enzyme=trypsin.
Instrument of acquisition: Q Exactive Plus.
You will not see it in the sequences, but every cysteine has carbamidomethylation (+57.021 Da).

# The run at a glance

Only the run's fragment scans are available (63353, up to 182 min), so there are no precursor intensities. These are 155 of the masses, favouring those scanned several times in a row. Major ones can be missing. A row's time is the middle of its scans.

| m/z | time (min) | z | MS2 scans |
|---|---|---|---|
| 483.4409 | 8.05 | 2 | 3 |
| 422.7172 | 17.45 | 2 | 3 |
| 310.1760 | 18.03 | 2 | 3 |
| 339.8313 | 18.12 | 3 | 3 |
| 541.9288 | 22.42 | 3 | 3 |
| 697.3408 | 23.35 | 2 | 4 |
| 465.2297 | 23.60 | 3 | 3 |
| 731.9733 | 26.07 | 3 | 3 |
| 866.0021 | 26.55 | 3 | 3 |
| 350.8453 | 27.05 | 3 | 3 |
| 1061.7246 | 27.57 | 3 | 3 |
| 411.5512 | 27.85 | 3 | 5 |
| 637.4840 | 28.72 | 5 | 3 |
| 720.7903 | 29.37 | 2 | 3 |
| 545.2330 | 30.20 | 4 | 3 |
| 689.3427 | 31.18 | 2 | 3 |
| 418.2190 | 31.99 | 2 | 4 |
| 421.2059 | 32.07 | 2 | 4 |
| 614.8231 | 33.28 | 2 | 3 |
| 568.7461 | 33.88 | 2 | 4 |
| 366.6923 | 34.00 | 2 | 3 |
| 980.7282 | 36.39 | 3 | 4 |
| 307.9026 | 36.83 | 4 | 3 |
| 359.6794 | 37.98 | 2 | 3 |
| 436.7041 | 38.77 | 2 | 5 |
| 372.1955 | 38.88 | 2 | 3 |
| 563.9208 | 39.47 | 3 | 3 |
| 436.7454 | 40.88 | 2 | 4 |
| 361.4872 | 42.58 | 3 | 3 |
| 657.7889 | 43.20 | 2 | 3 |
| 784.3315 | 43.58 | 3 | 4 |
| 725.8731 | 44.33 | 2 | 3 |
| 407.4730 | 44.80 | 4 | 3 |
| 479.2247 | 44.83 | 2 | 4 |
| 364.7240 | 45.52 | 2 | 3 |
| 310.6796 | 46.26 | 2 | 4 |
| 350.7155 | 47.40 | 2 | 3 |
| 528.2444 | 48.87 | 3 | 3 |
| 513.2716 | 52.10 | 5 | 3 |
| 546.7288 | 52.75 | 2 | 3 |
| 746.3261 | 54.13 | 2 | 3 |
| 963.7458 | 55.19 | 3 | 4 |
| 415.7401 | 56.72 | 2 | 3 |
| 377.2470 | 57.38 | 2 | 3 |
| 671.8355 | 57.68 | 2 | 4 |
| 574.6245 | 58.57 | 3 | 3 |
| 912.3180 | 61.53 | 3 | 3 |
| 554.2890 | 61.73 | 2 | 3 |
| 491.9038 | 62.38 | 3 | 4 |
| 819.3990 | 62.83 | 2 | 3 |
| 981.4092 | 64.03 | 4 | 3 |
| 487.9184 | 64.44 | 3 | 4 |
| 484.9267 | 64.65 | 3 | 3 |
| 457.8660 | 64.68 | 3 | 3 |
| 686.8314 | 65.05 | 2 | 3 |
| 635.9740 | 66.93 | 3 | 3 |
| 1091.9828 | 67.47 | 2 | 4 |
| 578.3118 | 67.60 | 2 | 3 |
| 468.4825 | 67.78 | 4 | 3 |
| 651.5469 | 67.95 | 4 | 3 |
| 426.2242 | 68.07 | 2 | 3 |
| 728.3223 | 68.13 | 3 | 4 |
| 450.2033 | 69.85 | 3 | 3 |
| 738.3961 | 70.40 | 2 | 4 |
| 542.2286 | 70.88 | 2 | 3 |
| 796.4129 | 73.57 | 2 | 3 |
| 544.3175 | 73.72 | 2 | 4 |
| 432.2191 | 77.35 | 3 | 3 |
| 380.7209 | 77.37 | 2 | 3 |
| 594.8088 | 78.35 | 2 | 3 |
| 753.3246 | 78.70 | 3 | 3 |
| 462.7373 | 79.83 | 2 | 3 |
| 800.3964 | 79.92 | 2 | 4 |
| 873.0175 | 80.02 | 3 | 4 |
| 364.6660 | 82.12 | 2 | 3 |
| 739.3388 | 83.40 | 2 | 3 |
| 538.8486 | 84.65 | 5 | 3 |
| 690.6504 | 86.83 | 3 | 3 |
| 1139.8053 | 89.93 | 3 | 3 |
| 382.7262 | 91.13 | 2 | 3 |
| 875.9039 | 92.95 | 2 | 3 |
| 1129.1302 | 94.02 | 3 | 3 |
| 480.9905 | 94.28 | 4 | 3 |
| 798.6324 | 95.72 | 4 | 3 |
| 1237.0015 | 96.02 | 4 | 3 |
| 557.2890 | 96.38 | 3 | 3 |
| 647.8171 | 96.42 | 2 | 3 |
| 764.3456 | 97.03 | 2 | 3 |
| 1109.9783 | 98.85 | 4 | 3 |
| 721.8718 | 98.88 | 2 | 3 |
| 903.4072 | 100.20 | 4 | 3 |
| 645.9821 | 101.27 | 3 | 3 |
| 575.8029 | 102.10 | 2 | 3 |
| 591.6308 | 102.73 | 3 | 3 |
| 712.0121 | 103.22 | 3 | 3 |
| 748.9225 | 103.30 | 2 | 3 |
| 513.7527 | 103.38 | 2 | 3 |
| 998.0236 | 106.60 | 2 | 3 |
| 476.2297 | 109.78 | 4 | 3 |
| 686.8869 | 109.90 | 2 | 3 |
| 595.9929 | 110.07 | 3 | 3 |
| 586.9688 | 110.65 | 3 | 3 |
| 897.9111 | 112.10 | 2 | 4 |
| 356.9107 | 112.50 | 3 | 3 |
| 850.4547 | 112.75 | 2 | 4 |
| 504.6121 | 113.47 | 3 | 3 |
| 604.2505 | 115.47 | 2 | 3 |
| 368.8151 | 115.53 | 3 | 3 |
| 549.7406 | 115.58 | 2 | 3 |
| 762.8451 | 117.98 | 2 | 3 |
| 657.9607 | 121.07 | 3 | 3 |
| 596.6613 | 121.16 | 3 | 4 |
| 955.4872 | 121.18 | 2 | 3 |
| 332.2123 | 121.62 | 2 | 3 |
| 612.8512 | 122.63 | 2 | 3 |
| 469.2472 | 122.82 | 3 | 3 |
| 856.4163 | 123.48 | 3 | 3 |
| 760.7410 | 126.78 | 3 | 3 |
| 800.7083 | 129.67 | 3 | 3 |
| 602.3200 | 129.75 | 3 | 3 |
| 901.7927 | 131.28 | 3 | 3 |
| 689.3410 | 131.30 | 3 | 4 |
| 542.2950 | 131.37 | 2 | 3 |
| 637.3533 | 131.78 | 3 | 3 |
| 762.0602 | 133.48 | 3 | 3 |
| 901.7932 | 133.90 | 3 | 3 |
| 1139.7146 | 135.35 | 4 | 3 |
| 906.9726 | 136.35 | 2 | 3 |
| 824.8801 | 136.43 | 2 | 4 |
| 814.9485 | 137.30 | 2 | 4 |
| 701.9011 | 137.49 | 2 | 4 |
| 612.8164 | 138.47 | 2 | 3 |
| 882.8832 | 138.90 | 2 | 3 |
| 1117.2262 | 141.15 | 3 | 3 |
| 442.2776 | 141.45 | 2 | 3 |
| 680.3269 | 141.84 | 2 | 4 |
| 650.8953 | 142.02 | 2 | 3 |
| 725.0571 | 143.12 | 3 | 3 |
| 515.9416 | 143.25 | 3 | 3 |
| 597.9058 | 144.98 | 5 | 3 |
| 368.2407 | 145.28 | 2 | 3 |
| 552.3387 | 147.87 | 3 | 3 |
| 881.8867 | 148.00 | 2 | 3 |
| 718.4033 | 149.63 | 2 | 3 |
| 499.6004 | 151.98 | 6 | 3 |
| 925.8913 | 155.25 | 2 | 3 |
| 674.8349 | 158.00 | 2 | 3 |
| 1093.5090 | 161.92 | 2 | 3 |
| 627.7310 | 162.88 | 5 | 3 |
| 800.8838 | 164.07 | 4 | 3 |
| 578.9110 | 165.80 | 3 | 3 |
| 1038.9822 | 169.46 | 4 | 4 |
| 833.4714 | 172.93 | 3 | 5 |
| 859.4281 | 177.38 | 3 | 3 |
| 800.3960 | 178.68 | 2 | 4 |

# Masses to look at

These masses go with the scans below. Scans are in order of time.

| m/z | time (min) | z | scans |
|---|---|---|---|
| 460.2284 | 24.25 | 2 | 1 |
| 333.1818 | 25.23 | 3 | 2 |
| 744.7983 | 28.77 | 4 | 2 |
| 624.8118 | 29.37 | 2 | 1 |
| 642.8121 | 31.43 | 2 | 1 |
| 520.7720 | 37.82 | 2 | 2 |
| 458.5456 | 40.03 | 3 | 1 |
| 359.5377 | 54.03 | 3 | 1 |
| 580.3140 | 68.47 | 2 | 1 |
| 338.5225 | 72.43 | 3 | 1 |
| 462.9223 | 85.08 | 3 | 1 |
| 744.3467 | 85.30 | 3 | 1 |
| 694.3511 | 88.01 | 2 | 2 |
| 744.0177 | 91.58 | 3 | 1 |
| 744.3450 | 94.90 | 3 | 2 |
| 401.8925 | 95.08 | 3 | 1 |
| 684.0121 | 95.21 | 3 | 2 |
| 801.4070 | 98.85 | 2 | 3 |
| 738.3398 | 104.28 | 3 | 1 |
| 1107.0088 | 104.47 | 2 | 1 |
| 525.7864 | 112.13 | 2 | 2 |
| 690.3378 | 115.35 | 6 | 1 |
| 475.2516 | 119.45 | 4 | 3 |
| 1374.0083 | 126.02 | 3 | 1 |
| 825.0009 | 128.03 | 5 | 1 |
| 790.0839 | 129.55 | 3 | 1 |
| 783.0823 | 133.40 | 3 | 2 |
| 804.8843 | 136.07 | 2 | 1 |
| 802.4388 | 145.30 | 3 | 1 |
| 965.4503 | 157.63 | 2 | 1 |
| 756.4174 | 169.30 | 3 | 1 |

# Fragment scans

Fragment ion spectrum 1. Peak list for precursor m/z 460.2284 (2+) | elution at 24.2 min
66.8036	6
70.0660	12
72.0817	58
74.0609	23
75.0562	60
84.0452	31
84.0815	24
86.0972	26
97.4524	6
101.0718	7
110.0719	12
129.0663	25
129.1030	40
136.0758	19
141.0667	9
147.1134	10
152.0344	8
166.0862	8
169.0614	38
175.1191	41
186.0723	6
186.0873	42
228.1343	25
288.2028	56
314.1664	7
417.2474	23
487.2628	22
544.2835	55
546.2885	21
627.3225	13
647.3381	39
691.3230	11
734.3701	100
Annotated peaks:
y1: 175.1191
y2: 288.2028
y3: 417.2474
y4: 546.2885
y5: 647.3381
y6: 734.3701
b2: 186.0873
b2-17: 169.0614
immonium T: 74.0609
immonium E-18: 84.0452
immonium L/I: 86.0972
immonium Q: 101.0718
ID: GQSTEEIR, 99%

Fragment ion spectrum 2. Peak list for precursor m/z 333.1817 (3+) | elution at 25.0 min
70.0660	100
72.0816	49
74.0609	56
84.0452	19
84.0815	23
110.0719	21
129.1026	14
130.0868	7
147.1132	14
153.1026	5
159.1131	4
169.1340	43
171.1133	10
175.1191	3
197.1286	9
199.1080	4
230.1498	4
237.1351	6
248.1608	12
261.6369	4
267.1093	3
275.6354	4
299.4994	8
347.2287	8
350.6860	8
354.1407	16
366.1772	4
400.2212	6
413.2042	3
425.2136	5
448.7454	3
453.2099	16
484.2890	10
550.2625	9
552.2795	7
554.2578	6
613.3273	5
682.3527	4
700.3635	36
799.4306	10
Annotated peaks:
y1: 147.1132
y1^2+: 74.0609
y2: 248.1608
y3: 347.2287
y4: 484.2890
y5: 613.3273
y6: 700.3635
y6^2+: 350.6860
y7: 799.4306
y7^2+: 400.2212
y8^2+: 448.7454
y8^3+: 299.4994
b2: 199.1080
y1-18: 129.1026
y1-17: 130.0868
y2-18: 230.1498
y6-18: 682.3527
a2: 171.1133
internal PV-28: 169.1340
internal PV: 197.1286
internal HV: 237.1351
internal EH: 267.1093
internal SEH: 354.1407
internal EHV: 366.1772
internal PVSE: 413.2042
internal VSEH: 453.2099
internal PVSEH: 550.2625
immonium P: 70.0660
immonium V: 72.0816
immonium E-18: 84.0452
immonium K-17: 84.0815
immonium H: 110.0719
ID: TPVSEHVTK, 99%

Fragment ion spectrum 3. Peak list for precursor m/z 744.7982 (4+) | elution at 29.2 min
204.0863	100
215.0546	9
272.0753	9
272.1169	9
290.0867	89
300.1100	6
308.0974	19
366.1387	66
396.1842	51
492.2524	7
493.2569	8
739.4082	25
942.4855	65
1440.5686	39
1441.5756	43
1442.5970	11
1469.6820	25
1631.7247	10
Annotated peaks: -
ID: no confident match

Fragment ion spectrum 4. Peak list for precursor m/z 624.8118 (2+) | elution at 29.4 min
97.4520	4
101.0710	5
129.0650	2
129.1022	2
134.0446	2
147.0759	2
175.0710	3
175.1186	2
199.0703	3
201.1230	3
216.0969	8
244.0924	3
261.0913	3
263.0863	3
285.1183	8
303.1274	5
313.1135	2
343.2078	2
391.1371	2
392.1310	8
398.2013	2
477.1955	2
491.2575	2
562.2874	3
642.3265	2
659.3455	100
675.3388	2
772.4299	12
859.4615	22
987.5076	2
Annotated peaks:
y1: 175.1186
y4: 491.2575
y5: 562.2874
y6: 659.3455
y7: 772.4299
y8: 859.4615
b2: 175.0710
b5: 477.1955
b3-18: 244.0924
a2: 147.0759
internal SL: 201.1230
internal SQ: 216.0969
internal SSQ-18: 285.1183
internal SSQ: 303.1274
immonium Q: 101.0710
ID: SSSQSLPASQTR, 99%

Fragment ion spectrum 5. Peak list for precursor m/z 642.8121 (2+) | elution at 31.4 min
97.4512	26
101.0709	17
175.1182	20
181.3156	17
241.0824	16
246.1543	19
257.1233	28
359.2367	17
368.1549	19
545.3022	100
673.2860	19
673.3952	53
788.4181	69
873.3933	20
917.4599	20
Annotated peaks:
y1: 175.1182
y2: 246.1543
y3: 359.2367
y5: 545.3022
y6: 673.3952
y7: 788.4181
y8: 917.4599
b4: 368.1549
internal GAQ: 257.1233
immonium Q: 101.0709
ID: [-17.0265]-QGAQEDKGEIAR, 99%

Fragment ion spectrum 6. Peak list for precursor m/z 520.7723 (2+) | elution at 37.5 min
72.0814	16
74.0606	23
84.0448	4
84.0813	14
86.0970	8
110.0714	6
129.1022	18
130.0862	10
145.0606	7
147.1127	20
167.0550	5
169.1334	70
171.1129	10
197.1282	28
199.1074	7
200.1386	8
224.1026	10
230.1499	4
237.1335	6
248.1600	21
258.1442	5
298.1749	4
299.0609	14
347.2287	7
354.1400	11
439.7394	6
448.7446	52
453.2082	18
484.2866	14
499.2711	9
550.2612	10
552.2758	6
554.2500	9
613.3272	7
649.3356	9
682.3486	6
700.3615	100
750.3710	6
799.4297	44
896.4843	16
Relative to scan 2, this peptide measures about 43.01 Da heavier. Shared peaks include scan 2's y1, y2, y3, y4, y5, y6, y7 and y8^2+.
Annotated peaks:
y1: 147.1127
y2: 248.1600
y3: 347.2287
y4: 484.2866
y5: 613.3272
y6: 700.3615
y7: 799.4297
y8: 896.4843
y8^2+: 448.7446
b1: 145.0606
y1-18: 129.1022
y1-17: 130.0862
y2-18: 230.1499
y6-18: 682.3486
y8-18^2+: 439.7394
b2-18: 224.1026
internal PV-28: 169.1334
internal PV: 197.1282
internal HV: 237.1335
internal SEH: 354.1400
internal VSEH: 453.2082
internal PVSEH: 550.2612
immonium V: 72.0814
immonium T: 74.0606
immonium E-18: 84.0448
immonium K-17: 84.0813
immonium H: 110.0714
ID: [+43.0058]-TPVSEHVTK, 90%

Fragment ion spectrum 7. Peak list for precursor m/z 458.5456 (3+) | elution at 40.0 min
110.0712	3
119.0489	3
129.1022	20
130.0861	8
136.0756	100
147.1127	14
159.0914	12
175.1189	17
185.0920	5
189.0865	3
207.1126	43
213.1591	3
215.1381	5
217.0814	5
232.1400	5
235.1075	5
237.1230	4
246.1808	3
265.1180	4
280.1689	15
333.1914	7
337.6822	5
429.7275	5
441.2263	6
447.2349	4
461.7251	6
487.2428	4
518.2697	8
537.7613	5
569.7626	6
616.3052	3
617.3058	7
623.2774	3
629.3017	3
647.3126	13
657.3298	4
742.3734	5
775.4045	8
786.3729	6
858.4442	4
Annotated peaks:
y1: 147.1127
y2: 333.1914
y3: 447.2349
y4: 518.2697
y5: 647.3126
y6: 775.4045
y7^2+: 461.7251
y9^2+: 569.7626
b2: 235.1075
y1-18: 129.1022
y1-17: 130.0861
y5-18: 629.3017
y7-64: 858.4442
y7-64^2+: 429.7275
y9-64^2+: 537.7613
a2: 207.1126
internal TD-28: 189.0865
internal TD: 217.0814
internal YT-28: 237.1230
internal YT: 265.1180
immonium Y: 136.0756
immonium W: 159.0914
ID: AYTDM[+15.9949]KEANWK with an M+1 precursor, 99%

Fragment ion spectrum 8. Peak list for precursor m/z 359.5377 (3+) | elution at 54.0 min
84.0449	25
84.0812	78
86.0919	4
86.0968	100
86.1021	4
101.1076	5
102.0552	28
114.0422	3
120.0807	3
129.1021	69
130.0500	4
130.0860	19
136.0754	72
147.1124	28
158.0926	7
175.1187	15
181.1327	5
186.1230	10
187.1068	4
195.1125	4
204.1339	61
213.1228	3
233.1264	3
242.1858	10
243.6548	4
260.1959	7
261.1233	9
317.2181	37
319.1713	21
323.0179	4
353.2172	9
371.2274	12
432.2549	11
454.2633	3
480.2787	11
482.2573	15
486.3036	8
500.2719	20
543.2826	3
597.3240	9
Annotated peaks:
y1: 147.1124
y2: 204.1339
y3: 317.2181
y4: 480.2787
b2: 242.1858
b3: 371.2274
b4: 500.2719
b5: 597.3240
y1-18: 129.1021
y1-17: 130.0860
y2-18: 186.1230
y2-17: 187.1068
b3-18: 353.2172
b4-18: 482.2573
a1: 101.1076
internal PY-28: 233.1264
internal PY: 261.1233
immonium E-18: 84.0449
immonium K-17: 84.0812
immonium L/I: 86.0968
immonium E: 102.0552
immonium Y: 136.0754
ID: KLEEPYLGK, 99%

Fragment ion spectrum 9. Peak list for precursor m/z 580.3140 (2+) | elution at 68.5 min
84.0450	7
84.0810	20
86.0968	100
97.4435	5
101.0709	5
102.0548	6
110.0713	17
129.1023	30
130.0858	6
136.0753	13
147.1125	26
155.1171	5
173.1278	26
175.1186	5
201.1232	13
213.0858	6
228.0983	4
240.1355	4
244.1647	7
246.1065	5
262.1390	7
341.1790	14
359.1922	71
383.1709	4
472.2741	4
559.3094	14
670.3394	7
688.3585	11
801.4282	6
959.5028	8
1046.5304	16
Annotated peaks:
y1: 147.1125
y2: 262.1390
y5: 559.3094
y9: 959.5028
y10: 1046.5304
b2: 201.1232
b4: 359.1922
b5: 472.2741
b7: 688.3585
b8: 801.4282
y1-18: 129.1023
y1-17: 130.0858
b3-18: 240.1355
b4-18: 341.1790
b7-18: 670.3394
a2: 173.1278
internal PD: 213.0858
internal SGT-18: 228.0983
internal SGT: 246.1065
immonium E-18: 84.0450
immonium K-17: 84.0810
immonium L/I: 86.0968
immonium E: 102.0548
ID: LSGTLESIPDK, 99%

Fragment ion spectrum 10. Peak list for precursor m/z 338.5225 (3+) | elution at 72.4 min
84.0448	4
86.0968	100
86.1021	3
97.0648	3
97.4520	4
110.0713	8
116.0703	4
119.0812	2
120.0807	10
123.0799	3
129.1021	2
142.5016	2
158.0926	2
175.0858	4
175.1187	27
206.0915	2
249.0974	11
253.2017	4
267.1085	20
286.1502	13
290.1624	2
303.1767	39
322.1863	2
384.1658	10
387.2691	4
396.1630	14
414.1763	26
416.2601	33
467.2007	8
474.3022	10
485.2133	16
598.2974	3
Annotated peaks:
y1: 175.1187
y2: 303.1767
y3: 416.2601
b2: 267.1085
b3: 414.1763
b4: 485.2133
b5: 598.2974
y1-17: 158.0926
y2-17: 286.1502
b2-18: 249.0974
b3-18: 396.1630
b4-18: 467.2007
immonium E-18: 84.0448
immonium L/I: 86.0968
immonium H: 110.0713
immonium F: 120.0807
ID: EHFALLQR, 99%

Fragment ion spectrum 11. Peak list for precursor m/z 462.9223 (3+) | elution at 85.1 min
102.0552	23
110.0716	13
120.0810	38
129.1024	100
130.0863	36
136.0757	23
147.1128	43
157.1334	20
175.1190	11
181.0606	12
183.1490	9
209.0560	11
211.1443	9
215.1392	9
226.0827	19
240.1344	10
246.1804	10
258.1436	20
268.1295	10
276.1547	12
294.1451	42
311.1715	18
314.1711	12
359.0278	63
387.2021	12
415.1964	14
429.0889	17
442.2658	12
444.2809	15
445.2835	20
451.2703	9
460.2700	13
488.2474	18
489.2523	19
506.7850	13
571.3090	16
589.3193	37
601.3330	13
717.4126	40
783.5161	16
Annotated peaks:
y1: 147.1128
y2: 276.1547
y5: 589.3193
y6: 717.4126
y8^2+: 451.2703
y1-18: 129.1024
y1-17: 130.0863
y2-18: 258.1436
y4-18: 442.2658
y5-18: 571.3090
y9-18^2+: 506.7850
b2-18: 226.0827
a1: 102.0552
internal IEA: 314.1711
ID: ENIEAIKEAIEK, 99%

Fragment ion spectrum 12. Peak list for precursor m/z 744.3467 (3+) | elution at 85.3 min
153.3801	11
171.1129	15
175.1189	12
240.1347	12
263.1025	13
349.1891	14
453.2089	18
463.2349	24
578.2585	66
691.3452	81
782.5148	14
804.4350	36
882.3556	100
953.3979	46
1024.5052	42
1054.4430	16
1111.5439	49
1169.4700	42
Annotated peaks:
y3: 349.1891
y4: 463.2349
y5: 578.2585
y6: 691.3452
y7: 804.4350
y9: 1024.5052
y10: 1111.5439
b2-17: 240.1347
ID: QKENGCFQQSGYLLN[+0.9840]NAMK, 75% or QKENGCFQQSGYLLNN[+0.9840]AMK, 10%
Positional isomers that this scan does not fully resolve.

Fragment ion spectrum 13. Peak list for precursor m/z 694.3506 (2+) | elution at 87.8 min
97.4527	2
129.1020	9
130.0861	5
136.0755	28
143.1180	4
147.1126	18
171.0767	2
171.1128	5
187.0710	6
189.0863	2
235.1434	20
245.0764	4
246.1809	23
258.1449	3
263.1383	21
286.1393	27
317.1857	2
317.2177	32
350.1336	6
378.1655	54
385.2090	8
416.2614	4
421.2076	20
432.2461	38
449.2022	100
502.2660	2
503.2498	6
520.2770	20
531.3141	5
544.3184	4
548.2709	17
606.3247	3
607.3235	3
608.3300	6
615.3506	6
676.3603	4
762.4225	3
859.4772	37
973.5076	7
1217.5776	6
Annotated peaks:
y4: 416.2614
y5: 544.3184
y6: 615.3506
y7: 762.4225
y8: 859.4772
y9: 973.5076
y11: 1217.5776
b2: 171.1128
b3: 286.1393
a2: 143.1180
a3: 258.1449
ID: VADENPFAQGALR, 99%

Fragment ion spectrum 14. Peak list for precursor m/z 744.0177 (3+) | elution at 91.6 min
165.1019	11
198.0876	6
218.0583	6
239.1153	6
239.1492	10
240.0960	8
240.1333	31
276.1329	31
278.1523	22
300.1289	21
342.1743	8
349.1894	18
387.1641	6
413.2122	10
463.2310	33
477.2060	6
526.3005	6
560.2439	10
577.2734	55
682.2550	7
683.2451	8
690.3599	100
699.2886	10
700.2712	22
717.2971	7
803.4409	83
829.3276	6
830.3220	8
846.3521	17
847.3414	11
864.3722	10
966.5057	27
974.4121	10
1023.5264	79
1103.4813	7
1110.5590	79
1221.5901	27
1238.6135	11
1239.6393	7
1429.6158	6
Annotated peaks:
y2: 278.1523
y3: 349.1894
y4: 463.2310
y5: 577.2734
y6: 690.3599
y7: 803.4409
y8: 966.5057
y9: 1023.5264
y10: 1110.5590
y11: 1238.6135
b6: 717.2971
b7: 864.3722
y5-17: 560.2439
y11-17: 1221.5901
b2-18: 239.1492
b2-17: 240.1333
b6-18: 699.2886
b6-17: 700.2712
b7-18: 846.3521
b7-17: 847.3414
b8-18: 974.4121
internal GC: 218.0583
internal FQ: 276.1329
internal NNA: 300.1289
internal LNN: 342.1743
internal LNNA: 413.2122
ID: QKENGCFQQSGYLLNNAMK, 99%

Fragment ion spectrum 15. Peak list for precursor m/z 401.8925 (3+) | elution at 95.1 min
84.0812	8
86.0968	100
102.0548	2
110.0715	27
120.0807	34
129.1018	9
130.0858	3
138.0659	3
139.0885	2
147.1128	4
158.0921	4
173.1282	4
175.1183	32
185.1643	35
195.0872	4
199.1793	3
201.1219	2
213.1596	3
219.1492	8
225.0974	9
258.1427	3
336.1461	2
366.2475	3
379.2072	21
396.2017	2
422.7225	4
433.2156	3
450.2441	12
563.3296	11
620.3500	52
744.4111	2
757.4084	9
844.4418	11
Annotated peaks:
y1: 175.1183
y4: 450.2441
y5: 563.3296
y6: 620.3500
y7: 757.4084
y7^2+: 379.2072
y8: 844.4418
y8^2+: 422.7225
b2: 213.1596
y1-17: 158.0921
y4-17: 433.2156
a2: 185.1643
internal HG: 195.0872
internal SH: 225.0974
immonium L/I: 86.0968
immonium H: 110.0715
immonium F: 120.0807
ID: IVFSHGLGAFR, 99%

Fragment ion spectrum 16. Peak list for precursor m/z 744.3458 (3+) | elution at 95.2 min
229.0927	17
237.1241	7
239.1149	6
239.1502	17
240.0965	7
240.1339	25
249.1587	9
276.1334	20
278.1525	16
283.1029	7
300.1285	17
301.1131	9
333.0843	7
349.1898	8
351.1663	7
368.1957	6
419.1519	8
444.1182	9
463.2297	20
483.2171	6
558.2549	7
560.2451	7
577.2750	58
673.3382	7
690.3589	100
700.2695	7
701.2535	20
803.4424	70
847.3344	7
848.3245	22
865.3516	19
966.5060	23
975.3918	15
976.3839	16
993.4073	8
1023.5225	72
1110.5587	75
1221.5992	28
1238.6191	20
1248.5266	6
Compared with scan 14, the neutral mass is about 0.98 Da heavier. Recurring here: that scan's y4, y5, y6, y7, y8, y9, y10 and y11. Moved by the same mass: scan 14's b7 to 865.3516.
Annotated peaks:
y2: 278.1525
y3: 349.1898
y4: 463.2297
y5: 577.2750
y6: 690.3589
y7: 803.4424
y8: 966.5060
y9: 1023.5225
y10: 1110.5587
y11: 1238.6191
b5: 558.2549
b7: 865.3516
b8: 993.4073
y5-17: 560.2451
y6-17: 673.3382
y11-17: 1221.5992
b2-18: 239.1502
b2-17: 240.1339
b3-18: 368.1957
b4-18: 483.2171
b6-18: 700.2695
b6-17: 701.2535
b7-18: 847.3344
b7-17: 848.3245
b8-18: 975.3918
b8-17: 976.3839
internal NN: 229.0927
internal FQ: 276.1334
internal NNA: 300.1285
internal N[+0.9840]GC: 333.0843
ID: QKEN[+0.9840]GCFQQSGYLLNNAMK, 95%

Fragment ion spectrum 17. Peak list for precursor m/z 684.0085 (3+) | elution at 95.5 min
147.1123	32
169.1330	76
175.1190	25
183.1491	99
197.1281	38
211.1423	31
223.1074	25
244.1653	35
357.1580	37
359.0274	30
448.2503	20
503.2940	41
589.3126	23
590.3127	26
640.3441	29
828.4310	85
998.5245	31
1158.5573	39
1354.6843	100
Annotated peaks:
y1: 175.1190
y5: 503.2940
y6: 640.3441
y8: 828.4310
y10: 998.5245
y11: 1158.5573
y13: 1354.6843
b2: 211.1423
a2: 183.1491
internal PV-28: 169.1330
internal PV: 197.1281
internal PVC: 357.1580
ID: LPPVCEPVCGLSTHTIGGR, 90%

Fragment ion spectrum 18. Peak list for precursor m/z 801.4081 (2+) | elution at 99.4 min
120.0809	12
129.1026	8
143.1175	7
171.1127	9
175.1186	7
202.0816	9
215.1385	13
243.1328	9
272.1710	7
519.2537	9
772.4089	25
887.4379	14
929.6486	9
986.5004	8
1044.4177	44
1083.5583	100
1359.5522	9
Annotated peaks:
y1: 175.1186
y2: 272.1710
y6: 772.4089
y7: 887.4379
y8: 986.5004
y9: 1083.5583
b2: 171.1127
b5: 519.2537
a2: 143.1175
internal SN: 202.0816
immonium F: 120.0809
ID: VASNFPVDLSHYPR, 99%

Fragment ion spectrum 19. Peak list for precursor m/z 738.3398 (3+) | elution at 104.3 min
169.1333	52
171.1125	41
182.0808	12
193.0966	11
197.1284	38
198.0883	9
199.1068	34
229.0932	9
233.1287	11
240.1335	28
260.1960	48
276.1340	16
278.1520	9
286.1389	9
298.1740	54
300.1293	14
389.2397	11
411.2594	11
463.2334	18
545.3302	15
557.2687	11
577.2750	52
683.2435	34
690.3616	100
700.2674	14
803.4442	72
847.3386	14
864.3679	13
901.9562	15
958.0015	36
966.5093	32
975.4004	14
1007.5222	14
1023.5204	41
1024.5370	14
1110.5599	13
Relative to scan 14, the neutral mass is about 17.03 Da lighter. The peaks in common include scan 14's y2, y4, y5, y6, y7, y8, y9 and y10. Shifted by that mass: scan 14's b6 to 700.2674, b7 to 847.3386.
Annotated peaks:
y2: 278.1520
y4: 463.2334
y5: 577.2750
y6: 690.3616
y7: 803.4442
y8: 966.5093
y9: 1023.5204
y10: 1110.5599
b2: 240.1335
b6: 700.2674
b7: 847.3386
b8: 975.4004
b6-17: 683.2435
internal NN: 229.0932
internal FQ: 276.1340
internal NNA: 300.1293
ID: [-17.0265]-QKENGCFQQSGYLLNNAMK, 99%

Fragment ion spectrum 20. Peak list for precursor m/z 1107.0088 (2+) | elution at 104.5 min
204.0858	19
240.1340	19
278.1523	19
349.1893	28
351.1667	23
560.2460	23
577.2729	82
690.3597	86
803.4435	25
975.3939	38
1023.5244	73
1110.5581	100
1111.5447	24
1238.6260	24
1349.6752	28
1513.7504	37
Same neutral mass as scan 19, at another charge and at about the same time. Recurring here: scan 19's b2, b8, y2, y5, y6, y7, y9 and y10.
Annotated peaks:
y2: 278.1523
y3: 349.1893
y5: 577.2729
y6: 690.3597
y7: 803.4435
y9: 1023.5244
y10: 1110.5581
y11: 1238.6260
y13: 1513.7504
b2: 240.1340
b8: 975.3939
y5-17: 560.2460
b3-18: 351.1667
ID: [-17.0265]-QKENGCFQQSGYLLNNAMK, 99%

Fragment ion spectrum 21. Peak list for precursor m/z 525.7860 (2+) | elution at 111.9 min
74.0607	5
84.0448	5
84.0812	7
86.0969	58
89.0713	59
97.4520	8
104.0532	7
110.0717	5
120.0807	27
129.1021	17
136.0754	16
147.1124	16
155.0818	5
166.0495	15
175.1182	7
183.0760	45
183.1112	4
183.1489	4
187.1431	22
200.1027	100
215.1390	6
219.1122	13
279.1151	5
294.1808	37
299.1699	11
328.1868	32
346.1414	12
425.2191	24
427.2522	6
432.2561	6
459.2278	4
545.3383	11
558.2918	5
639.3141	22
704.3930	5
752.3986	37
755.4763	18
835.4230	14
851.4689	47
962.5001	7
Annotated peaks:
y1: 147.1124
y2: 294.1808
y3: 425.2191
y5: 639.3141
y6: 752.3986
y7: 851.4689
b2: 200.1027
b3: 299.1699
y1-18: 129.1021
y8-17: 962.5001
b2-17: 183.0760
internal MF: 279.1151
internal VLD: 328.1868
internal DVM: 346.1414
internal VLDV: 427.2522
internal LDVM: 459.2278
immonium Q-17: 84.0448
immonium K-17: 84.0812
immonium L/I: 86.0969
immonium M: 104.0532
immonium F: 120.0807
ID: AQVLDVMFK, 99%

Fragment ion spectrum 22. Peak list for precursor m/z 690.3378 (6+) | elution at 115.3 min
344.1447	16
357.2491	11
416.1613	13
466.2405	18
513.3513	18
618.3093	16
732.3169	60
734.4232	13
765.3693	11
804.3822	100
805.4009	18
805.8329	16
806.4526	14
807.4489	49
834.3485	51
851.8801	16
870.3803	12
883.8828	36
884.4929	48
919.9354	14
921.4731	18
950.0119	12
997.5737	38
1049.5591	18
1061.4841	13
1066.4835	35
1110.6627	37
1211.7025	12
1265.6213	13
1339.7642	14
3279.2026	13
Annotated peaks:
y3: 357.2491
y4: 513.3513
y7: 884.4929
y8: 997.5737
y9: 1110.6627
y10: 1211.7025
y11: 1339.7642
y12^2+: 734.4232
y16^2+: 950.0119
b4: 466.2405
b10: 1061.4841
b14^2+: 732.3169
b15^2+: 805.8329
b16^2+: 834.3485
b17^2+: 883.8828
internal CPTG: 416.1613
ID: RPPDAGGCLHADTDM[+15.9949]GVLCPTGCTLQQTLLNQERPIK with an M+1 precursor, 90%

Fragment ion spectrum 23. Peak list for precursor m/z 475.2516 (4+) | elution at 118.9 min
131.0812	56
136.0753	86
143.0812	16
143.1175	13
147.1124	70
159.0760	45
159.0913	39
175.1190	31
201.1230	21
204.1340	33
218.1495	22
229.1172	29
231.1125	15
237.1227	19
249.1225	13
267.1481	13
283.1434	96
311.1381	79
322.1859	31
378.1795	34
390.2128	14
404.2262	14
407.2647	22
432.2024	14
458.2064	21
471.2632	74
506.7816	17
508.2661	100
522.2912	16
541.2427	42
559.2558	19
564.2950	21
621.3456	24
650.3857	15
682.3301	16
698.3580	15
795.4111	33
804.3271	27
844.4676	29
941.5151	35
Annotated peaks:
y1: 147.1124
y3: 407.2647
y3^2+: 204.1340
y4: 522.2912
y5: 650.3857
y7: 844.4676
y8: 941.5151
y8^2+: 471.2632
y9^2+: 506.7816
y10^2+: 564.2950
b2: 311.1381
b3: 458.2064
b4: 559.2558
b4-18: 541.2427
a2: 283.1434
internal TV: 201.1230
internal ID: 229.1172
internal FT-18: 231.1125
internal FT: 249.1225
internal PGHKDF: 682.3301
immonium Y: 136.0753
ID: YFFTVIDAPGHKDFIK, 99%

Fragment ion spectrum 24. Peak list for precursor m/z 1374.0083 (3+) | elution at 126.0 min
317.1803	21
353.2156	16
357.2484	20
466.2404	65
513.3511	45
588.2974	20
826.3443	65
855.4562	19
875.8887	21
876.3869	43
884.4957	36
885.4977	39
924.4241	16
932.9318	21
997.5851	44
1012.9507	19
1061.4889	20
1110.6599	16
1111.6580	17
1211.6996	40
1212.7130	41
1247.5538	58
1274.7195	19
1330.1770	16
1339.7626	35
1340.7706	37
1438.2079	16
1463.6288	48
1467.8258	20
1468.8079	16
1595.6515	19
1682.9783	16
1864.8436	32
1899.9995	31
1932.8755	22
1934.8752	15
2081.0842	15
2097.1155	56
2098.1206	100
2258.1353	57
Annotated peaks:
y3: 357.2484
y4: 513.3511
y7: 884.4957
y8: 997.5851
y9: 1110.6599
y10: 1211.6996
y11: 1339.7626
y12: 1467.8258
y18: 2097.1155
b4: 466.2404
b9: 924.4241
b10: 1061.4889
b12: 1247.5538
b14: 1463.6288
b16^2+: 826.3443
b17^2+: 875.8887
b17^2+ 13C: 876.3869
y7 13C: 885.4977
y9 13C: 1111.6580
y10 13C: 1212.7130
y11 13C: 1340.7706
y18 13C: 2098.1206
ID: RPPDAGGCLHADTDMGVLCPTGCTLQQTLLNQERPIK, 90%

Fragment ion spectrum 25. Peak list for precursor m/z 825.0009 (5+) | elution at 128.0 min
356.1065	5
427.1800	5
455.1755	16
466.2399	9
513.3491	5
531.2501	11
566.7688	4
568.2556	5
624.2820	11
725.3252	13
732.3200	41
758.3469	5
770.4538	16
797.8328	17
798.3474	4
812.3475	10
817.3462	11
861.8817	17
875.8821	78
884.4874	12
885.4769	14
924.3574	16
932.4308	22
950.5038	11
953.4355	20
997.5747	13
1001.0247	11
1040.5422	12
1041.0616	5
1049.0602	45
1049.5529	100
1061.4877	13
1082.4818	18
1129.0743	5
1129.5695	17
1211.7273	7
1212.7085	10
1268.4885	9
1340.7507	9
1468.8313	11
Annotated peaks:
y4: 513.3491
y6: 770.4538
y7: 885.4769
y10: 1212.7085
y11: 1340.7507
y12: 1468.8313
y16^2+: 950.5038
y17^2+: 1001.0247
y18^2+: 1049.5529
y19^2+: 1129.5695
b4: 466.2399
b10: 1061.4877
b10^2+: 531.2501
b11^2+: 566.7688
b12^2+: 624.2820
b14^2+: 732.3200
b15^2+: 797.8328
b17^2+: 875.8821
b18^2+: 932.4308
y18-18^2+: 1040.5422
b16-18^2+: 817.3462
ID: RPPDAGGCLHADTDMGVLCPTGCTLQQTLLN[+0.9840]QERPIK, 45% or RPPDAGGCLHADTDMGVLCPTGCTLQQ[+0.9840]TLLNQERPIK, 40%
Positional isomers that this scan does not fully resolve.

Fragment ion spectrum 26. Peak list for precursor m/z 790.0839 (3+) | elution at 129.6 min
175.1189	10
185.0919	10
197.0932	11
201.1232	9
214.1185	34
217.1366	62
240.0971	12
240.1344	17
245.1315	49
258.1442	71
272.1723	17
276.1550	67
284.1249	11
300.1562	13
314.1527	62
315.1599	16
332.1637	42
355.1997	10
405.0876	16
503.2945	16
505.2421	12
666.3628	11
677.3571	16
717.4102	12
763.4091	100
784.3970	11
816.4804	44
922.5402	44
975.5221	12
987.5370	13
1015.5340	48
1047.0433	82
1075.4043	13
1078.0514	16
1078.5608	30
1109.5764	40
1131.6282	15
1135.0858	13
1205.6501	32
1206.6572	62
Annotated peaks:
y2: 276.1550
y10: 1109.5764
y12^2+: 677.3571
y19^2+: 1078.0514
y20^2+: 1135.0858
b2: 214.1185
b9: 1015.5340
b19^2+: 1047.0433
y2-18: 258.1442
b2-17: 197.0932
a9: 987.5370
precursor-17^3+: 784.3970
y19^2+ 13C: 1078.5608
ID: VNTNYRPGLPFSGQVLLVDEK and a sodium ion in place of a proton (+21.982 Da), position not fixed by the fragments, 40%

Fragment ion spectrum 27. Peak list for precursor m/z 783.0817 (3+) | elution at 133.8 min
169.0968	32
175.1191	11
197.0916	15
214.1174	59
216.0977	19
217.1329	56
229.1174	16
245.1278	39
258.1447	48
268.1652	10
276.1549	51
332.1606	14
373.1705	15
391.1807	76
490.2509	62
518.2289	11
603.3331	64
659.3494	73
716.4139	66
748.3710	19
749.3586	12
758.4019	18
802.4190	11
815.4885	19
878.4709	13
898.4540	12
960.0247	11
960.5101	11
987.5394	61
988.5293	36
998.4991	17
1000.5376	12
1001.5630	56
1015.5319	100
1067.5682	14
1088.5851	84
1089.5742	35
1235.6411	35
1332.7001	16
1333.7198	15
Annotated peaks:
y2: 276.1549
y3: 391.1807
y4: 490.2509
y5: 603.3331
y6: 716.4139
y7: 815.4885
y9: 1001.5630
y10: 1088.5851
y11: 1235.6411
y12: 1332.7001
y16^2+: 878.4709
y17^2+: 960.0247
y19^2+: 1067.5682
b2: 214.1174
b6: 748.3710
b9: 1015.5319
y2-18: 258.1447
y3-18: 373.1705
b2-17: 197.0916
b9-17: 998.4991
a9: 987.5394
internal NT: 216.0977
internal PF-28: 217.1329
internal Q[+0.9840]V: 229.1174
internal PF: 245.1278
internal PGL: 268.1652
internal PFS: 332.1606
ID: VNTNYRPGLPFSGQ[+0.9840]VLLVDEK, 95%

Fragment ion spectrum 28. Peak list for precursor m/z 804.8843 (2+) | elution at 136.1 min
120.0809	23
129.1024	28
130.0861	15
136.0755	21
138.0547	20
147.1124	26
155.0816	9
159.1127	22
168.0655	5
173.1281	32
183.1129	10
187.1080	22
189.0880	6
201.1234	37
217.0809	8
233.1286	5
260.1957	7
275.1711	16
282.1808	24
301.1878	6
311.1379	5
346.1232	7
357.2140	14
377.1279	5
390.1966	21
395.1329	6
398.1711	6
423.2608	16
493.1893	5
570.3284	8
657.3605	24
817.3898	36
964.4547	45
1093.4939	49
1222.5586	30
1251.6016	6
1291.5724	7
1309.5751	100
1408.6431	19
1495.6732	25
Annotated peaks:
y1: 147.1124
y2: 260.1957
y3: 423.2608
y4: 570.3284
y5: 657.3605
y6: 817.3898
y7: 964.4547
y8: 1093.4939
y10: 1309.5751
y11: 1408.6431
y12: 1495.6732
b2: 201.1234
y1-18: 129.1024
y1-17: 130.0861
y10-18: 1291.5724
b2-18: 183.1129
b3-18: 282.1808
a2: 173.1281
internal SV-28: 159.1127
internal SV: 187.1080
internal SE-28: 189.0880
internal SE: 217.0809
internal FY: 311.1379
internal SEE: 346.1232
internal SFY: 398.1711
internal SEEF: 493.1893
immonium F: 120.0809
immonium Y: 136.0755
ID: ISVSEEFCSFYLK, 99%

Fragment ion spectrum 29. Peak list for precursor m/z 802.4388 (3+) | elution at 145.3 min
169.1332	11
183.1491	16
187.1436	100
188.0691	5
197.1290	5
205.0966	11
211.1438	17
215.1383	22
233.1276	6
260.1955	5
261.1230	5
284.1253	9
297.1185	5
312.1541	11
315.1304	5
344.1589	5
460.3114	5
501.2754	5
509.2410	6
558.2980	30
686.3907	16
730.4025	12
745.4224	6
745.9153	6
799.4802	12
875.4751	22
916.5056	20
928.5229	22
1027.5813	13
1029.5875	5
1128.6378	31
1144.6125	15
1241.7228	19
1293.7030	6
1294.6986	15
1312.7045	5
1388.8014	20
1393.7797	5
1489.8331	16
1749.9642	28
Annotated peaks:
y4: 501.2754
y5: 558.2980
y6: 686.3907
y7: 799.4802
y8: 928.5229
y9: 1027.5813
y10: 1128.6378
y11: 1241.7228
y12: 1388.8014
y13: 1489.8331
y13^2+: 745.4224
y15: 1749.9642
y15^2+: 875.4751
b2: 215.1383
b2-18: 197.1290
a2: 187.1436
internal PL-28: 183.1491
internal PL: 211.1438
internal PY-28: 233.1276
internal PY: 261.1230
internal PYTF: 509.2410
ID: TISGSPLPYTFITVEIKGPTQR, 99%

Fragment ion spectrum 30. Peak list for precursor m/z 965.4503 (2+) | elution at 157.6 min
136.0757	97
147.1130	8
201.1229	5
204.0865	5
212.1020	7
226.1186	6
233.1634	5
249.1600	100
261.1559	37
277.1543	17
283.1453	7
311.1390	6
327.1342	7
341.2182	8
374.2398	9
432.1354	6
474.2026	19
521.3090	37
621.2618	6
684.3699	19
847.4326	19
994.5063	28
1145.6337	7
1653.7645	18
Annotated peaks:
y1: 147.1130
y2: 261.1559
y3: 374.2398
y4: 521.3090
y5: 684.3699
y6: 847.4326
y7: 994.5063
y13: 1653.7645
b2: 277.1543
a2: 249.1600
internal IS: 201.1229
internal FY-28: 283.1453
internal FY: 311.1390
internal YY: 327.1342
internal SDND: 432.1354
internal FYY: 474.2026
immonium Y: 136.0757
ID: YISDNDDIFYYFINK, 99%

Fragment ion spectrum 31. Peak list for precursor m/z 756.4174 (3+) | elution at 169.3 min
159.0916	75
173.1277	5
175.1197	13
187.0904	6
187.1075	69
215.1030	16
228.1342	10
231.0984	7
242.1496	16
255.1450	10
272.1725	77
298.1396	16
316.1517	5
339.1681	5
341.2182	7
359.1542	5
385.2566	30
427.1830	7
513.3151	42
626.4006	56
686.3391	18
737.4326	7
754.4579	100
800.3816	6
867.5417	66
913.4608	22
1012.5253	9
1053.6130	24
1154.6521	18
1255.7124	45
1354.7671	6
Annotated peaks:
y1: 175.1197
y2: 272.1725
y3: 385.2566
y4: 513.3151
y5: 626.4006
y6: 754.4579
y7: 867.5417
y8: 1053.6130
y9: 1154.6521
y10: 1255.7124
y11: 1354.7671
b2: 215.1030
b3: 316.1517
b6: 686.3391
b7: 800.3816
b8: 913.4608
b9: 1012.5253
y2-17: 255.1450
y6-17: 737.4326
b3-18: 298.1396
b4-18: 427.1830
a2: 187.1075
internal LN: 228.1342
internal TE: 231.0984
internal QL: 242.1496
internal LNL: 341.2182
internal TEQ: 359.1542
immonium W: 159.0916
ID: DVTEQLNLVTTWLQLQIPR, 99%

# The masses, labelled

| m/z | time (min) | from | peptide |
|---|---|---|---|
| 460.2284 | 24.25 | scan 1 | GQSTEEIR |
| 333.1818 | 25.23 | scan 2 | TPVSEHVTK |
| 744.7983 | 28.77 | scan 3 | unknown |
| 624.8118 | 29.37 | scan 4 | SSSQSLPASQTR |
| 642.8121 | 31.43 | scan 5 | [-17.0265]-QGAQEDKGEIAR |
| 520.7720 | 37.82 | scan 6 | [+43.0058]-TPVSEHVTK |
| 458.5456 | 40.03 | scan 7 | AYTDM[+15.9949]KEANWK with an M+1 precursor |
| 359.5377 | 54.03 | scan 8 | KLEEPYLGK |
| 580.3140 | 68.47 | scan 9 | LSGTLESIPDK |
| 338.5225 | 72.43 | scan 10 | EHFALLQR |
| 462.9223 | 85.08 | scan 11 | ENIEAIKEAIEK |
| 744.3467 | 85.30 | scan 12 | QKENGCFQQSGYLLN[+0.9840]NAMK (site uncertain) |
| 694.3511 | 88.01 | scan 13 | VADENPFAQGALR |
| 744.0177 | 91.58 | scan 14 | QKENGCFQQSGYLLNNAMK |
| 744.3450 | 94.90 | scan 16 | QKEN[+0.9840]GCFQQSGYLLNNAMK |
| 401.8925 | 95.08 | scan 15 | IVFSHGLGAFR |
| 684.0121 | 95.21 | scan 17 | LPPVCEPVCGLSTHTIGGR |
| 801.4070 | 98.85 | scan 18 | VASNFPVDLSHYPR |
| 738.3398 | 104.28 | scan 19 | [-17.0265]-QKENGCFQQSGYLLNNAMK |
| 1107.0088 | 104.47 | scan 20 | [-17.0265]-QKENGCFQQSGYLLNNAMK |
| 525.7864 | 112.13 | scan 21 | AQVLDVMFK |
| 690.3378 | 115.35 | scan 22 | RPPDAGGCLHADTDM[+15.9949]GVLCPTGCTLQQTLLNQERPIK with an M+1 precursor |
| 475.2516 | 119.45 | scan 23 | YFFTVIDAPGHKDFIK |
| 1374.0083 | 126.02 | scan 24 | RPPDAGGCLHADTDMGVLCPTGCTLQQTLLNQERPIK |
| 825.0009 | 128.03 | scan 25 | RPPDAGGCLHADTDMGVLCPTGCTLQQTLLN[+0.9840]QERPIK (site uncertain) |
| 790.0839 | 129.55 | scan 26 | VNTNYRPGLPFSGQVLLVDEK, carrying a sodium ion in place of a proton (+21.982 Da) at an undetermined site (only a guess) |
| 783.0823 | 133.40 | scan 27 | VNTNYRPGLPFSGQ[+0.9840]VLLVDEK |
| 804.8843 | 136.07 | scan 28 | ISVSEEFCSFYLK |
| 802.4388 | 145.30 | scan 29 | TISGSPLPYTFITVEIKGPTQR |
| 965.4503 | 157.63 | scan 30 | YISDNDDIFYYFINK |
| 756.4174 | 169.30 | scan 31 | DVTEQLNLVTTWLQLQIPR |